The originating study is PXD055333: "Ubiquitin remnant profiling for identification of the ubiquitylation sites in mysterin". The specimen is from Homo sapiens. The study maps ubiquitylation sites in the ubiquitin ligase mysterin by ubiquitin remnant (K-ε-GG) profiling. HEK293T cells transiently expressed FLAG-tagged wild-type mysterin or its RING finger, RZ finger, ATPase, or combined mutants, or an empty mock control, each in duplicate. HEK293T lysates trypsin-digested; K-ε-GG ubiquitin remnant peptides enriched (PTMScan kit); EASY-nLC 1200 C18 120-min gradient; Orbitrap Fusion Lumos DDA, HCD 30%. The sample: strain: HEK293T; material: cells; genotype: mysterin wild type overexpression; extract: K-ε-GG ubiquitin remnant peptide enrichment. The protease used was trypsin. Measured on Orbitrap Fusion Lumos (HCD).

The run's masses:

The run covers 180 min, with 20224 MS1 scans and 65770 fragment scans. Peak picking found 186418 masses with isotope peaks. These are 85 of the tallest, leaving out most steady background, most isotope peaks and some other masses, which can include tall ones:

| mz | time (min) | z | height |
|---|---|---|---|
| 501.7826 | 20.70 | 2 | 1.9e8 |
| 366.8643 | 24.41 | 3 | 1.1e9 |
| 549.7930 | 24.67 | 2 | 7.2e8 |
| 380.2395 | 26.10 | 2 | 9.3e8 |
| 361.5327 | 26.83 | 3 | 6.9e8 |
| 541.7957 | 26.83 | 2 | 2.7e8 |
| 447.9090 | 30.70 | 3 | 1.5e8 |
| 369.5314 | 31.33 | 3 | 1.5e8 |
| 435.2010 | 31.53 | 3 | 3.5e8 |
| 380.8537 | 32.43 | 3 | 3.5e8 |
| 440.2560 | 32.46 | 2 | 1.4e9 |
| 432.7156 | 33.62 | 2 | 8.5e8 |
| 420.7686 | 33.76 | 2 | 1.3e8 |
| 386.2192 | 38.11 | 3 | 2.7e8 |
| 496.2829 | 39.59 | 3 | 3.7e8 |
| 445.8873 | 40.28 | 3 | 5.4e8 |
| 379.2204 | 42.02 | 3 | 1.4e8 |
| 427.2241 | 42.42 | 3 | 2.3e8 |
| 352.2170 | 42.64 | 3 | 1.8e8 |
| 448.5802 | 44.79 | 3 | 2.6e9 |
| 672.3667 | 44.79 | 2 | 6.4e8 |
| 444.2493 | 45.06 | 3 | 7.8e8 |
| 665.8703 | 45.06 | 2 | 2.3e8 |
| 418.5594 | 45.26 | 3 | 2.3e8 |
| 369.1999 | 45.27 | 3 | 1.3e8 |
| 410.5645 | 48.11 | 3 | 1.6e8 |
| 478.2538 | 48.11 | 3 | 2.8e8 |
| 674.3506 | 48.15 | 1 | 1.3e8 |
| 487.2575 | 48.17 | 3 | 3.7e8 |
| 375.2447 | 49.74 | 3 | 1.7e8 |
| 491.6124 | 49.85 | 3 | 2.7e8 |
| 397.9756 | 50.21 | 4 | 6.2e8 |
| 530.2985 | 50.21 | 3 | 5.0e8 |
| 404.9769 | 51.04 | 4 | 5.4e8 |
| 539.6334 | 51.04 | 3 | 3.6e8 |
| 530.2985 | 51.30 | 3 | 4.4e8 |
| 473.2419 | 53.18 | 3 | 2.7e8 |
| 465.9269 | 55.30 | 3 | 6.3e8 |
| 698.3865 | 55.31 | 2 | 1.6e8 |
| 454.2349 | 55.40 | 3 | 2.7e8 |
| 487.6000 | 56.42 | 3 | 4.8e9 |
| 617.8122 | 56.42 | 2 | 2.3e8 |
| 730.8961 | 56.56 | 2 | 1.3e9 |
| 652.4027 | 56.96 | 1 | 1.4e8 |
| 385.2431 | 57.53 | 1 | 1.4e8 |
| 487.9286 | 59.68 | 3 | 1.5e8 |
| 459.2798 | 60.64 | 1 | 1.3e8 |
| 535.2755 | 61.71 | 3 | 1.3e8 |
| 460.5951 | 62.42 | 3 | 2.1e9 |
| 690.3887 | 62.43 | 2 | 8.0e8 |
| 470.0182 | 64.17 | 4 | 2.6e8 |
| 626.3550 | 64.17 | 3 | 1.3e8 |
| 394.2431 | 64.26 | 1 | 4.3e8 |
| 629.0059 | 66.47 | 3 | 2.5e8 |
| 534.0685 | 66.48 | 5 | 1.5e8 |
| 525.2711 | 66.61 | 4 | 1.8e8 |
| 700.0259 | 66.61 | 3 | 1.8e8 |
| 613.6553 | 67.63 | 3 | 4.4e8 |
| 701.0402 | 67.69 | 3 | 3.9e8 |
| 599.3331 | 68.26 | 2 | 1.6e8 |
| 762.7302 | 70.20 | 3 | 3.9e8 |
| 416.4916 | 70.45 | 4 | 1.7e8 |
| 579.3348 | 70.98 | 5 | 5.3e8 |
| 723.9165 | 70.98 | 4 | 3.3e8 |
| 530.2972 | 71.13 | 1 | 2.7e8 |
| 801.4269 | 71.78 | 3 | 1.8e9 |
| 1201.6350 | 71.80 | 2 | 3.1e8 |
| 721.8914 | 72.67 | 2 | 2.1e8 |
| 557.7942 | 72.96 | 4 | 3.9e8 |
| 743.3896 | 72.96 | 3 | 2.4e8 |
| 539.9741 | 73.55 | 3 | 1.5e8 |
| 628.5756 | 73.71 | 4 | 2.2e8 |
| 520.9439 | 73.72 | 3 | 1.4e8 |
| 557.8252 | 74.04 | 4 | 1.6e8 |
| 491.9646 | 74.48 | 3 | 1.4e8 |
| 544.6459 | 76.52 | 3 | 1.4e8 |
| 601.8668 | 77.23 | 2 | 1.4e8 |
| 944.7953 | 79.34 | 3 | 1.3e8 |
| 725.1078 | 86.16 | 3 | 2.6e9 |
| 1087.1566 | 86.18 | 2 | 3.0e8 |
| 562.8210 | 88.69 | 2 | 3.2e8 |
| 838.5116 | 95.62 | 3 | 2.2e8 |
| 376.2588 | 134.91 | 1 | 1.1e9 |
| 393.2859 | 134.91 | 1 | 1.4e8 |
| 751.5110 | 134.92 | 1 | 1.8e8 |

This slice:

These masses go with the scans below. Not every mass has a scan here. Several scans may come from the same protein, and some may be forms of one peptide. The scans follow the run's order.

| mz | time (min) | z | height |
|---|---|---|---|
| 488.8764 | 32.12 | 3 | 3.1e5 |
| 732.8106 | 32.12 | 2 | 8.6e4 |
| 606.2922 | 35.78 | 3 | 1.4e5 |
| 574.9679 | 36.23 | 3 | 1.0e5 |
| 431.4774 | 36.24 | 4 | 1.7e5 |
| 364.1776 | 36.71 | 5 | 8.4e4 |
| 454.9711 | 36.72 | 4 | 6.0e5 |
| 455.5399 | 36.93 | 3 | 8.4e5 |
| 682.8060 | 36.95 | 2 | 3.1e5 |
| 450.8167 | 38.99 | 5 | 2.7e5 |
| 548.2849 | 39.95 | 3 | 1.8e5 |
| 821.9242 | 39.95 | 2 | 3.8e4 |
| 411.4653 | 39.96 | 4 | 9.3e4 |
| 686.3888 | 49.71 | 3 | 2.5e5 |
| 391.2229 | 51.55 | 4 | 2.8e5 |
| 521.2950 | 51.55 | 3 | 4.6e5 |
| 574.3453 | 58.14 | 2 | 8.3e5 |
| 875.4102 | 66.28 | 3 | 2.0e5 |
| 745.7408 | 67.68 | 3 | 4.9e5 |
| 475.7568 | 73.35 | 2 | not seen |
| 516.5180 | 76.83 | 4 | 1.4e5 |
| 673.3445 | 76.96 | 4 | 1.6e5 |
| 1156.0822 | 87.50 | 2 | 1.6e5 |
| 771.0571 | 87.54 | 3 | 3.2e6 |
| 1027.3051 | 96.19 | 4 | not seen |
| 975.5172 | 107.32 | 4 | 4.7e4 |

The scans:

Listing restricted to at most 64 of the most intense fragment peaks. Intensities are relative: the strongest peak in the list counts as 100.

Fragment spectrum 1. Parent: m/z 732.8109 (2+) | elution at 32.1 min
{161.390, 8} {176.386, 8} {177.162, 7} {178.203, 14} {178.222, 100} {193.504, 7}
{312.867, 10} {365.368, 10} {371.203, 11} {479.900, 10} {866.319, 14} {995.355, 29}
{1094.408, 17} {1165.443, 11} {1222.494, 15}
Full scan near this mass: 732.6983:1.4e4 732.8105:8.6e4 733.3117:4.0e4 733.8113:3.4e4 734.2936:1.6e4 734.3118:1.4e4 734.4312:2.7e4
Assignments:
| m/z | ion |
|---|---|
| 866.32 | y6 |
| 995.36 | y7 |
| 1094.41 | y8 |
| 1165.44 | y9 |
| 1222.49 | y10 |
| 371.20 | b3 |
Matches:
  K[GG]GAVEC[Carbamidomethyl]C[Carbamidomethyl]PNC[Carbamidomethyl]R - confident, 99%
Protein: DnaJ homolog subfamily A member 1 (DNAJA1, P31689)

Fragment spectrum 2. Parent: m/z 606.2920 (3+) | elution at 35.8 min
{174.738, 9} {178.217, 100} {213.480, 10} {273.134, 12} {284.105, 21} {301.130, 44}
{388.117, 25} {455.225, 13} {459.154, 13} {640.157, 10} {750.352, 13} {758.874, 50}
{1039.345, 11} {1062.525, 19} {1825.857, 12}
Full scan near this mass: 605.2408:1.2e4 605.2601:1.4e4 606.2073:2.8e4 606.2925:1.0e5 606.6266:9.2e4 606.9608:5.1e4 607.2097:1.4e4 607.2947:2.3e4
Assignments:
| m/z | ion |
|---|---|
| 1062.53 | y8 |
| 758.87 | y12++ |
| 301.13 | b2 |
| 750.35 | y12-NH3++ |
| 273.13 | a2 |
| 455.23 | int(PDKN) |
Matches:
  YHPDKNPNEGEK[GG]FK - tentative, 45%
  YHPDK[GG]NPNEGEKFK - doubtful, 15%
Too few site-determining ions to place the modification firmly.
Protein: DnaJ homolog subfamily A member 1 (DNAJA1, P31689), if the peptide is right

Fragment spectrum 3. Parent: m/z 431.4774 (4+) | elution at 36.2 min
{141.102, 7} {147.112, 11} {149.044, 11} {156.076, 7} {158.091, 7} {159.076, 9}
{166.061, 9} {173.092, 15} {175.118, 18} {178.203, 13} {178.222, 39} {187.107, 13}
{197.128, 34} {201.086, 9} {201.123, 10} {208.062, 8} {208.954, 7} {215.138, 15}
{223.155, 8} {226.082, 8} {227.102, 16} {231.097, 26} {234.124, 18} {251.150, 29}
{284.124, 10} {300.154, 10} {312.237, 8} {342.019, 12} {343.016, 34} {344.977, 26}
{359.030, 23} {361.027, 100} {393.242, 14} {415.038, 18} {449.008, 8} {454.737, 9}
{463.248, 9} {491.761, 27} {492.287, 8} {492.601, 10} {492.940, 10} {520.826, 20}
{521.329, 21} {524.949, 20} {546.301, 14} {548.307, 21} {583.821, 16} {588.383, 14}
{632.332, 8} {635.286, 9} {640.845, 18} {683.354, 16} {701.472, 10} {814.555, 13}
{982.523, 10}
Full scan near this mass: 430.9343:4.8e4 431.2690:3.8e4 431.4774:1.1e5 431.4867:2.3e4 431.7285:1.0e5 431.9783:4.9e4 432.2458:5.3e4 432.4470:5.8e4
Assignments:
| m/z | ion |
|---|---|
| 175.12 | y1 |
| 546.30 | y3 |
| 683.35 | y4 |
| 463.25 | y5++ |
| 982.52 | y6 |
| 491.76 | y6++ |
| 548.31 | y7++ |
| 583.82 | y8++ |
| 640.85 | y9++ |
| 158.09 | y1-NH3 |
| 454.74 | y5-NH3++ |
| 632.33 | y9-NH3++ |
| 215.14 | a2 |
Matches:
  EIAENALGK[GG]HK[GG]ER - fairly confident, 90%
Protein: Heterogeneous nuclear ribonucleoprotein H3 (HNRNPH3, P31942)

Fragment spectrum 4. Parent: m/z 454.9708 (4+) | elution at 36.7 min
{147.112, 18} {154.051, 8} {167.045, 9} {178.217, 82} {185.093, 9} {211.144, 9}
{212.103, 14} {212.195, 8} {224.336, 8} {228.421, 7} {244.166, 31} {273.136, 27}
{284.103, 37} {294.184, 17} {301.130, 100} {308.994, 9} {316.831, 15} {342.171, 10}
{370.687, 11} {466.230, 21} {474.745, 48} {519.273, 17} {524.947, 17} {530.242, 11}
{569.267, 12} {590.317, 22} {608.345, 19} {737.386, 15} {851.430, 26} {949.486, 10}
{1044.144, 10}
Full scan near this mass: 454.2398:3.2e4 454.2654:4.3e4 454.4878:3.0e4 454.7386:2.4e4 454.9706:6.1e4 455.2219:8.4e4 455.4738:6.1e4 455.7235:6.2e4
Assignments:
| m/z | ion |
|---|---|
| 147.11 | y1 |
| 294.18 | y2 |
| 608.35 | y5 |
| 737.39 | y6 |
| 851.43 | y7 |
| 474.75 | y8++ |
| 316.83 | y8+++ |
| 301.13 | b2 |
| 466.23 | y8-NH3++ |
| 273.14 | a2 |
| 212.10 | int(NP) |
| 569.27 | int(PDK[GG]N) |
Matches:
  YHPDK[GG]NPNEGEKFK - confident, 99%
Protein: DnaJ homolog subfamily A member 1 (DNAJA1, P31689)

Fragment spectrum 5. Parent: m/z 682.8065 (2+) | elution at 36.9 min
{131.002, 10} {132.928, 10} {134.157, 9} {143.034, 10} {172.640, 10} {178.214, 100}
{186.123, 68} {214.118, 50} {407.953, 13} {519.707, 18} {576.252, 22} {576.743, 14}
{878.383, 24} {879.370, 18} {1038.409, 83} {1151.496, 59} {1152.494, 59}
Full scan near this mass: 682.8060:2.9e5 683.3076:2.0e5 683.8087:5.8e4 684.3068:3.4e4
Assignments:
| m/z | ion |
|---|---|
| 878.38 | y6 |
| 1038.41 | y7 |
| 519.71 | y7++ |
| 1151.50 | y8 |
| 576.25 | y8++ |
| 214.12 | b2 |
| 186.12 | a2 |
| 1152.49 | y8 iso1 |
Matches:
  NVIC[Carbamidomethyl]DK[GG]C[Carbamidomethyl]EGR - fairly confident, 90%
Protein: DnaJ homolog subfamily A member 1 (DNAJA1, P31689)

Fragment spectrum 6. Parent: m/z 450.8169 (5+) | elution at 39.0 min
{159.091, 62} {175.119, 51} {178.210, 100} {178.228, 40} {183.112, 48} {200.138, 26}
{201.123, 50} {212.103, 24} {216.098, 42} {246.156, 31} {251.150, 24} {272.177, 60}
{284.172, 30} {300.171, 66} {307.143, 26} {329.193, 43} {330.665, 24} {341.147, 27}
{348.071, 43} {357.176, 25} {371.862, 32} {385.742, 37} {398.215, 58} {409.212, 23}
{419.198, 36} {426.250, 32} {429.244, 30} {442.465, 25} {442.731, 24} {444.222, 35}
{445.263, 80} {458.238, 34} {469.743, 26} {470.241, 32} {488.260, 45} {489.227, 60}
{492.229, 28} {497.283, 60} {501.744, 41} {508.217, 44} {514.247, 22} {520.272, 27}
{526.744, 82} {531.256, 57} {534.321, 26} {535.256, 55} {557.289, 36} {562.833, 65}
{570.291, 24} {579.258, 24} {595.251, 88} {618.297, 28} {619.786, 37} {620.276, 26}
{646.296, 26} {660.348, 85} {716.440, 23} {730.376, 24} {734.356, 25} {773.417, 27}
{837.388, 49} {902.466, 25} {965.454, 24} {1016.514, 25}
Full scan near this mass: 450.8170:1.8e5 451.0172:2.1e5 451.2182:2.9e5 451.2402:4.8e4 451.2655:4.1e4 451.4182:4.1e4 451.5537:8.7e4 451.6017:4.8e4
Assignments:
| m/z | ion |
|---|---|
| 284.17 | y2 |
| 398.22 | y3 |
| 497.28 | y4 |
| 660.35 | y5 |
| 902.47 | y7 |
| 1016.51 | y8 |
| 557.29 | y9++ |
| 371.86 | y9+++ |
| 212.10 | b2 |
| 442.73 | y7-H2O++ |
Matches:
  NPHAAK[GG]DSSDPNELYVNHK - confident, 99%
Protein: DNA-directed RNA polymerases I and III subunit RPAC1 (POLR1C, O15160)

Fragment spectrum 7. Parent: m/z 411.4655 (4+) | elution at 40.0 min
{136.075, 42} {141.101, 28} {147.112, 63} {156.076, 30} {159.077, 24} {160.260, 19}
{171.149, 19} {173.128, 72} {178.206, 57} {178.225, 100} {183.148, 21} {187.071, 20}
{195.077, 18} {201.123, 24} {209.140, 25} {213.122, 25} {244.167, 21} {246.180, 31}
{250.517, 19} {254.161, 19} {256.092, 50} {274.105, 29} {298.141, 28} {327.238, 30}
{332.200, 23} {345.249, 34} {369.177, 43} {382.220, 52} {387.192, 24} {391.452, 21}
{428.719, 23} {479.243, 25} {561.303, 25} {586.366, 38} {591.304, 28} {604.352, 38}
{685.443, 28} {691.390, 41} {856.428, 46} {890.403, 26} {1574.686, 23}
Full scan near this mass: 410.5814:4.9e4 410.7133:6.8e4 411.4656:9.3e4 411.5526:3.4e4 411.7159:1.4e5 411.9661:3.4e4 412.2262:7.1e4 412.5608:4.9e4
Assignments:
| m/z | ion |
|---|---|
| 147.11 | y1 |
| 856.43 | y7 |
| 428.72 | y7++ |
| 479.24 | y8++ |
| 187.07 | b2 |
| 274.11 | b3 |
| 387.19 | b4 |
| 201.12 | y2-NH3 |
| 256.09 | b3-H2O |
| 369.18 | b4-H2O |
| 159.08 | a2 |
Matches:
  DASLVVTTSGDHK[GG]AK - fairly confident, 90%
Protein: Angio-associated migratory cell protein (AAMP, Q13685)

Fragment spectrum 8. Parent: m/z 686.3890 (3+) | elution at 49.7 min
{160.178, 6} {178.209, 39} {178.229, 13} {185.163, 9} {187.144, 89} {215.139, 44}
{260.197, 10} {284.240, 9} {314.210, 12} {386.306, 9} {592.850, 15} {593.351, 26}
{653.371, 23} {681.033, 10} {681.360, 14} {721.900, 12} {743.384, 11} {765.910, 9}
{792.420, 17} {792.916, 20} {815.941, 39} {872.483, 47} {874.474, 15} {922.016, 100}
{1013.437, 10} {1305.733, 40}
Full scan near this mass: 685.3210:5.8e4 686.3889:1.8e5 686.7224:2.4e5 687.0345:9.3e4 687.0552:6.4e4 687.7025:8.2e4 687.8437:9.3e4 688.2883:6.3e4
Assignments:
| m/z | ion |
|---|---|
| 260.20 | y2 |
| 1305.73 | y11 |
| 653.37 | y11++ |
| 721.90 | y12++ |
| 815.94 | y14++ |
| 872.48 | y15++ |
| 922.02 | y16++ |
| 215.14 | b2 |
| 314.21 | b3 |
| 187.14 | a2 |
Matches:
  TIVITSHPGQIVK[GG]HGDIK - leaning, 75%
  TIVITSHPGQIVKHGDIK[GG] - doubtful, 15%
Too few site-determining ions to place the modification firmly.
Protein: DnaJ homolog subfamily A member 1 (DNAJA1, P31689)

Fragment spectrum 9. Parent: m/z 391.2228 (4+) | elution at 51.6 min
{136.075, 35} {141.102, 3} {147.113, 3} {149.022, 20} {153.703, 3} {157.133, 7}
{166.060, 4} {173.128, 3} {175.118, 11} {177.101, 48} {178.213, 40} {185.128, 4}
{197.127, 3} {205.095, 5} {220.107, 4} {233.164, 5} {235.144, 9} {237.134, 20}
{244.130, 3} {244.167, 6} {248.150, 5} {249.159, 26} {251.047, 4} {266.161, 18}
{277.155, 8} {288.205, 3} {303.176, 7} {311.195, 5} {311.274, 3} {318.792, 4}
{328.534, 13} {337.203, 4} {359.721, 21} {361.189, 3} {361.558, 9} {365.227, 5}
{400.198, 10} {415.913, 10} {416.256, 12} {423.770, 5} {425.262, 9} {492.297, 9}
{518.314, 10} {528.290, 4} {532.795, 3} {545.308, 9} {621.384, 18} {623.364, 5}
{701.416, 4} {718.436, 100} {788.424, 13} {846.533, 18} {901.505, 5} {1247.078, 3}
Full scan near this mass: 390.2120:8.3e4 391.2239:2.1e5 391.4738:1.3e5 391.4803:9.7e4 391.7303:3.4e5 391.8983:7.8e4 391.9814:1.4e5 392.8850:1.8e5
Assignments:
| m/z | ion |
|---|---|
| 175.12 | y1 |
| 303.18 | y3 |
| 416.26 | y4 |
| 545.31 | y5 |
| 337.20 | y6++ |
| 788.42 | y7 |
| 901.51 | y8 |
| 532.80 | y9++ |
| 185.13 | b2 |
| 157.13 | a2 |
| 136.08 | imm. Y |
Matches:
  LAAK[GG]YLDKELAGR - confident, 99%
Protein: Golgi-associated PDZ and coiled-coil motif-containing protein (GOPC, Q9HD26)
Probable co-eluting peptide: GFIYVHKPPVHIR (4+, m/z 391.48): b2 205.10, y3 425.26, y5 621.38, y6 718.44, y7 846.53

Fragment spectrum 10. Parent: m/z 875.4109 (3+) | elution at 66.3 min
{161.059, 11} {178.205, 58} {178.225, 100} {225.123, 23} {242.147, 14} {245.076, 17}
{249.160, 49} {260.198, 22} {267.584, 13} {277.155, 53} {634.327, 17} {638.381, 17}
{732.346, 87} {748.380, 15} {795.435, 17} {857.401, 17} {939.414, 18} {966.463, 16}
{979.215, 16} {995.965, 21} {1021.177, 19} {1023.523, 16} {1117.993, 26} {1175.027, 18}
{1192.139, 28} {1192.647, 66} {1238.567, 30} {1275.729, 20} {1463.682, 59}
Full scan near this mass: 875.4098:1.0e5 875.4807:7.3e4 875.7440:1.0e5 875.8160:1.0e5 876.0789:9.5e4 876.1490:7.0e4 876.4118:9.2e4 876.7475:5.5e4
Assignments:
| m/z | ion |
|---|---|
| 260.20 | y2 |
| 1238.57 | y10 |
| 1463.68 | y13 |
| 732.35 | y13++ |
| 939.41 | y18++ |
| 995.97 | y19++ |
| 1117.99 | y21++ |
| 277.16 | b2 |
| 249.16 | a2 |
| 245.08 | int(DE) |
Matches:
  LYLDELEGGGNPGASC[Carbamidomethyl]K[GG]DTSGEIK - leaning, 65%
  LYLDELEGGGNPGASC[Carbamidomethyl]KDTSGEIK[GG] - doubtful, 20%
Too few site-determining ions to place the modification firmly.
Protein: Golgi-associated PDZ and coiled-coil motif-containing protein (GOPC, Q9HD26)

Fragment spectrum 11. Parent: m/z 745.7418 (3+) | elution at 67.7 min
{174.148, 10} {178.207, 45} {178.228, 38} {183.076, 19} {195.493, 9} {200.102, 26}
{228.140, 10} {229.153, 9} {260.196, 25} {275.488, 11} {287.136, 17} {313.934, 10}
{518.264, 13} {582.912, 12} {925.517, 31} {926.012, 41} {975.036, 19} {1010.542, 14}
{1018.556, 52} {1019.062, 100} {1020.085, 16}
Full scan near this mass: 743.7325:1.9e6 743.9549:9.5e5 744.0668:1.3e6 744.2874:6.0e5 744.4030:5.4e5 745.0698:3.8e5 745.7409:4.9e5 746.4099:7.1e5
Assignments:
| m/z | ion |
|---|---|
| 260.20 | y2 |
| 925.52 | y15++ |
| 975.04 | y16++ |
| 1018.56 | y17++ |
| 200.10 | b2 |
| 287.14 | b3 |
| 183.08 | b2-NH3 |
| 926.01 | y15++ iso1 |
| 1019.06 | y17++ iso1 |
Matches:
  AQSVSQINHK[GG]LEAQLVDLK - tentative, 55%
Protein: Golgi-associated PDZ and coiled-coil motif-containing protein (GOPC, Q9HD26), if the peptide is right

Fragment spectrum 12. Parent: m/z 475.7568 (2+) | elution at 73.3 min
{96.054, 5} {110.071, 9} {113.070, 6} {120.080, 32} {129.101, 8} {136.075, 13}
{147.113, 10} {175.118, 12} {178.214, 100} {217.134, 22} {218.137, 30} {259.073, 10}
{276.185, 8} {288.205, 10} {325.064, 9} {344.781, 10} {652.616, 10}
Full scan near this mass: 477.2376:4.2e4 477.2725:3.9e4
Assignments: nothing assigned
Matches: unidentified

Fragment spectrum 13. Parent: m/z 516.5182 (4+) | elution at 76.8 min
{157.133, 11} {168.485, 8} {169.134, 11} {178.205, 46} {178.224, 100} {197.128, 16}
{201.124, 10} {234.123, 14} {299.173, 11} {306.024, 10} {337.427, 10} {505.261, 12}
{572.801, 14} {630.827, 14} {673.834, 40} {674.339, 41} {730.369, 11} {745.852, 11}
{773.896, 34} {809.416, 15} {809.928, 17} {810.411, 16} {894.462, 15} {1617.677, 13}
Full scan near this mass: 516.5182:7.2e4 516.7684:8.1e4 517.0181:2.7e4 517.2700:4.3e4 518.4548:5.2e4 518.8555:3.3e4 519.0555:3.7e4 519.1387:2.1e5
Assignments:
| m/z | ion |
|---|---|
| 505.26 | y4 |
| 894.46 | y6 |
| 572.80 | y8++ |
| 673.83 | y10++ |
| 730.37 | y11++ |
| 773.90 | y12++ |
| 809.42 | y13++ |
| 299.17 | b3 |
| 157.13 | a2 |
| 674.34 | y10++ iso1 |
Matches:
  LANFASLSDLHK[GG]FC[Carbamidomethyl]LGR - confident, 99%
Protein: Acyl-coenzyme A diphosphatase NUDT19 (NUDT19, A8MXV4)

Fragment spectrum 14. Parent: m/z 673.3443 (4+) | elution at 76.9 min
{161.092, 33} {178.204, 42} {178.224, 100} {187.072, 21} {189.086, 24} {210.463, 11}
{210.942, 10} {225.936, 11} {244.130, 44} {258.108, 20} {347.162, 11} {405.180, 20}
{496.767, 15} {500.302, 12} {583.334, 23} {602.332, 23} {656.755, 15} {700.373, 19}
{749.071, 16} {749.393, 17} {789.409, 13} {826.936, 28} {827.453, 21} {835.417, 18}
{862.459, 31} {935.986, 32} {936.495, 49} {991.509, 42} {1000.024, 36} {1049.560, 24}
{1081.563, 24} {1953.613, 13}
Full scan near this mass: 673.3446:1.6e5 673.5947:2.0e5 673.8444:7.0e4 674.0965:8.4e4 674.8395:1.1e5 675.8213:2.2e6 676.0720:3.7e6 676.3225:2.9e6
Assignments:
| m/z | ion |
|---|---|
| 583.33 | y4 |
| 1081.56 | y9 |
| 826.94 | y13++ |
| 862.46 | y14++ |
| 935.99 | y15++ |
| 1000.02 | y16++ |
| 1049.56 | y17++ |
| 749.07 | y18+++ |
| 189.09 | b2 |
| 496.77 | y8-H2O++ |
| 991.51 | y16-NH3++ |
| 161.09 | a2 |
| 187.07 | int(GE) |
| 258.11 | int(GEA) |
| 405.18 | int(GEAF) |
| 936.50 | y15++ iso1 |
Matches:
  STGEAFVQFASK[GG]EIAENALGK[GG]HK - doubtful, 35%
Protein: Heterogeneous nuclear ribonucleoprotein H3 (HNRNPH3, P31942), if the peptide is right

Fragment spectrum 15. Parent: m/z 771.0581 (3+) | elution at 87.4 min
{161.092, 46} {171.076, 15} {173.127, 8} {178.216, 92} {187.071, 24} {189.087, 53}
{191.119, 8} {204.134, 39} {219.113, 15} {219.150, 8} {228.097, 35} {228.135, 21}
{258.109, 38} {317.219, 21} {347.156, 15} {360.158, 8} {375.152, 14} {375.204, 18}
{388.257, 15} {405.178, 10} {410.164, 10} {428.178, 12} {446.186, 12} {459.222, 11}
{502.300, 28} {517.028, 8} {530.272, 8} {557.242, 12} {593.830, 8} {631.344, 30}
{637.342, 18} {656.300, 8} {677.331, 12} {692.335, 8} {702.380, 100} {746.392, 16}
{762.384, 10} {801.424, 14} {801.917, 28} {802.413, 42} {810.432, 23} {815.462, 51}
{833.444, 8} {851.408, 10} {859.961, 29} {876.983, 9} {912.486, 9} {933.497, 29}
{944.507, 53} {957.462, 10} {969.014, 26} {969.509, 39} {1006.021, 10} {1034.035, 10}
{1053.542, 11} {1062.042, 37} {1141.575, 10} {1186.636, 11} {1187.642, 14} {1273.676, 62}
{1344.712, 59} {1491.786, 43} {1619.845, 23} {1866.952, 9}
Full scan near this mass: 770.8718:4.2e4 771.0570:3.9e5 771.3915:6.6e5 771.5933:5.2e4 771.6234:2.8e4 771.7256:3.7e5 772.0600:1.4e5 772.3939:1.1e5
Assignments:
| m/z | ion |
|---|---|
| 204.13 | y2 |
| 317.22 | y3 |
| 388.26 | y4 |
| 502.30 | y5 |
| 631.34 | y6 |
| 702.38 | y7 |
| 815.46 | y8 |
| 944.51 | y9 |
| 1186.64 | y10 |
| 593.83 | y10++ |
| 1273.68 | y11 |
| 637.34 | y11++ |
| 1344.71 | y12 |
| 1491.79 | y13 |
| 746.39 | y13++ |
| 1619.85 | y14 |
| 810.43 | y14++ |
| 859.96 | y15++ |
| 933.50 | y16++ |
| 969.01 | y17++ |
| 1062.04 | y19++ |
| 189.09 | b2 |
| 375.15 | b4 |
| 446.19 | b5 |
| 692.34 | b7 |
| 801.42 | y14-H2O++ |
| 801.92 | y14-NH3++ |
| 1053.54 | y19-NH3++ |
| 171.08 | b2-H2O |
| 228.10 | b3-H2O |
| 428.18 | b5-H2O |
| 161.09 | a2 |
| 347.16 | a4 |
| 187.07 | int(GE) |
| 191.12 | int(AF-CO) |
| 219.11 | int(AF) |
| 228.14 | int(VQ) |
| 258.11 | int(GEA) |
| 375.20 | int(FVQ) |
| 405.18 | int(GEAF) |
| 459.22 | int(SK[GG]E) |
| 802.41 | y14-NH3++ iso1 |
| 969.51 | y17++ iso1 |
| 1187.64 | y10 iso1 |
Matches:
  STGEAFVQFASK[GG]EIAENALGK - confident, 99%
Protein: Heterogeneous nuclear ribonucleoprotein H3 (HNRNPH3, P31942)

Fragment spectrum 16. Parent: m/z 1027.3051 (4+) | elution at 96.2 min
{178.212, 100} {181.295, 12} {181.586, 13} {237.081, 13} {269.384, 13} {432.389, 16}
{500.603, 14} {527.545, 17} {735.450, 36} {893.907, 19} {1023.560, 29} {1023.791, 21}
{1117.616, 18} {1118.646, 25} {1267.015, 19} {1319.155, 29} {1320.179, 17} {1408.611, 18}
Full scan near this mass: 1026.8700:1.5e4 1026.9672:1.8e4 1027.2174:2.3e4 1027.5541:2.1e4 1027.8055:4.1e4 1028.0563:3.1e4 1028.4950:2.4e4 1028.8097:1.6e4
Assignments: nothing assigned
Matches: unknown

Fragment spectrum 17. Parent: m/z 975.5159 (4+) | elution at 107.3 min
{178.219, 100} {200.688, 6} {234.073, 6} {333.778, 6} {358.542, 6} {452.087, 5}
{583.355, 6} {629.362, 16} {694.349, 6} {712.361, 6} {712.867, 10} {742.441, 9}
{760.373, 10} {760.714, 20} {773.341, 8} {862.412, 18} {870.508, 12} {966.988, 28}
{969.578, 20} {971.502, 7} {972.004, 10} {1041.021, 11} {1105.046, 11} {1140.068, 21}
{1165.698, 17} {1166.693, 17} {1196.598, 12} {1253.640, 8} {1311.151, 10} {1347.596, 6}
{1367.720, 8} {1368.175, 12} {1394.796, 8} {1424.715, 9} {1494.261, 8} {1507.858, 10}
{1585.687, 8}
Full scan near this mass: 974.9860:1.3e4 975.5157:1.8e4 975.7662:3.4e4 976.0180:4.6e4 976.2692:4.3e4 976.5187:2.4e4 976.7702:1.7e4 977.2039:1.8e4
Assignments:
| m/z | ion |
|---|---|
| 629.36 | y6 |
| 742.44 | y7 |
| 870.51 | y8 |
| 969.58 | y9 |
| 1165.70 | y11 |
| 583.36 | y11++ |
| 1507.86 | y14 |
| 712.36 | b12++ |
| 966.99 | b17++ |
| 1140.07 | b20++ |
| 760.37 | b20+++ |
| 1196.60 | b21++ |
| 712.87 | b12++ iso1 |
| 1166.69 | y11 iso1 |
Matches:
  K[GG]PSPEELDKGIDPDSPLFQAILDNPVVQLGLTNPK - tentative, 50%
  KPSPEELDK[GG]GIDPDSPLFQAILDNPVVQLGLTNPK - tentative, 40%
Too few site-determining ions to place the modification firmly.
Protein: Ubiquitin-associated domain-containing protein 1 (UBAC1, Q9BSL1)

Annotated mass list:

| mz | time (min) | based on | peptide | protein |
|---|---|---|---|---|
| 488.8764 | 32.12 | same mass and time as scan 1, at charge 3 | K[GG]GAVEC[Carbamidomethyl]C[Carbamidomethyl]PNC[Carbamidomethyl]R | DNAJA1 |
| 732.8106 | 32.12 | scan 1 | K[GG]GAVEC[Carbamidomethyl]C[Carbamidomethyl]PNC[Carbamidomethyl]R | DNAJA1 |
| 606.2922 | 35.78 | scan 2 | YHPDKNPNEGEK[GG]FK (only a guess) | DNAJA1, if the peptide is right |
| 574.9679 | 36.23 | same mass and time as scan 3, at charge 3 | EIAENALGK[GG]HK[GG]ER | HNRNPH3 |
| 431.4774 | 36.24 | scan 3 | EIAENALGK[GG]HK[GG]ER | HNRNPH3 |
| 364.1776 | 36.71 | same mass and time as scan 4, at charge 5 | YHPDK[GG]NPNEGEKFK | DNAJA1 |
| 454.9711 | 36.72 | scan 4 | YHPDK[GG]NPNEGEKFK | DNAJA1 |
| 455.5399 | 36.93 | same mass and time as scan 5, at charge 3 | NVIC[Carbamidomethyl]DK[GG]C[Carbamidomethyl]EGR | DNAJA1 |
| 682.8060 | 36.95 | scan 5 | NVIC[Carbamidomethyl]DK[GG]C[Carbamidomethyl]EGR | DNAJA1 |
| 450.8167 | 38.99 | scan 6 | NPHAAK[GG]DSSDPNELYVNHK | POLR1C |
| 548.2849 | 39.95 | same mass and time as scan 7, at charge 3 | DASLVVTTSGDHK[GG]AK | AAMP |
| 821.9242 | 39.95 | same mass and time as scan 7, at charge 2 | DASLVVTTSGDHK[GG]AK | AAMP |
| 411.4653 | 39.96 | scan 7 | DASLVVTTSGDHK[GG]AK | AAMP |
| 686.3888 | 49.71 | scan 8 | TIVITSHPGQIVK[GG]HGDIK (site uncertain) | DNAJA1 |
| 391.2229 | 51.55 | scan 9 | LAAK[GG]YLDKELAGR | GOPC |
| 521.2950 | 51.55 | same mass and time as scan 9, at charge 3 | LAAK[GG]YLDKELAGR | GOPC |
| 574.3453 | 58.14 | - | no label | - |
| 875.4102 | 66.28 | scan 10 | LYLDELEGGGNPGASC[Carbamidomethyl]K[GG]DTSGEIK (site uncertain) | GOPC |
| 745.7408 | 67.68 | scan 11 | AQSVSQINHK[GG]LEAQLVDLK (uncertain) | GOPC, if the peptide is right |
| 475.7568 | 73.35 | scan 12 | no label | - |
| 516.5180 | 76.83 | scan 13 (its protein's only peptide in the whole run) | LANFASLSDLHK[GG]FC[Carbamidomethyl]LGR | NUDT19 (rests on one peptide) |
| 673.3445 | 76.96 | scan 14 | STGEAFVQFASK[GG]EIAENALGK[GG]HK (only a guess) | HNRNPH3, if the peptide is right |
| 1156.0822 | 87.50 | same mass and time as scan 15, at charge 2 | STGEAFVQFASK[GG]EIAENALGK | HNRNPH3 |
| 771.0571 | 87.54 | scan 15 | STGEAFVQFASK[GG]EIAENALGK | HNRNPH3 |
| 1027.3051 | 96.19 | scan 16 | no label | - |
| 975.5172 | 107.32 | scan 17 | K[GG]PSPEELDKGIDPDSPLFQAILDNPVVQLGLTNPK (site uncertain) | UBAC1 |

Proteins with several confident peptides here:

- Scans 1, 4, 5 and 8: 4 peptides of DnaJ homolog subfamily A member 1 (DNAJA1, P31689). These scans cover residues 33-46, 131-140, 144-154 and 284-301 of its 397 residues. Scan 2 may belong here too.
- Scans 3 and 15: 2 peptides of Heterogeneous nuclear ribonucleoprotein H3 (HNRNPH3, P31942). These scans cover residues 56-80 of its 346 residues. Scan 14 may belong here too.
- Scans 9 and 10: 2 peptides of Golgi-associated PDZ and coiled-coil motif-containing protein (GOPC, Q9HD26). These scans cover residues 205-217 and 393-416 of its 462 residues. Scan 11 may belong here too.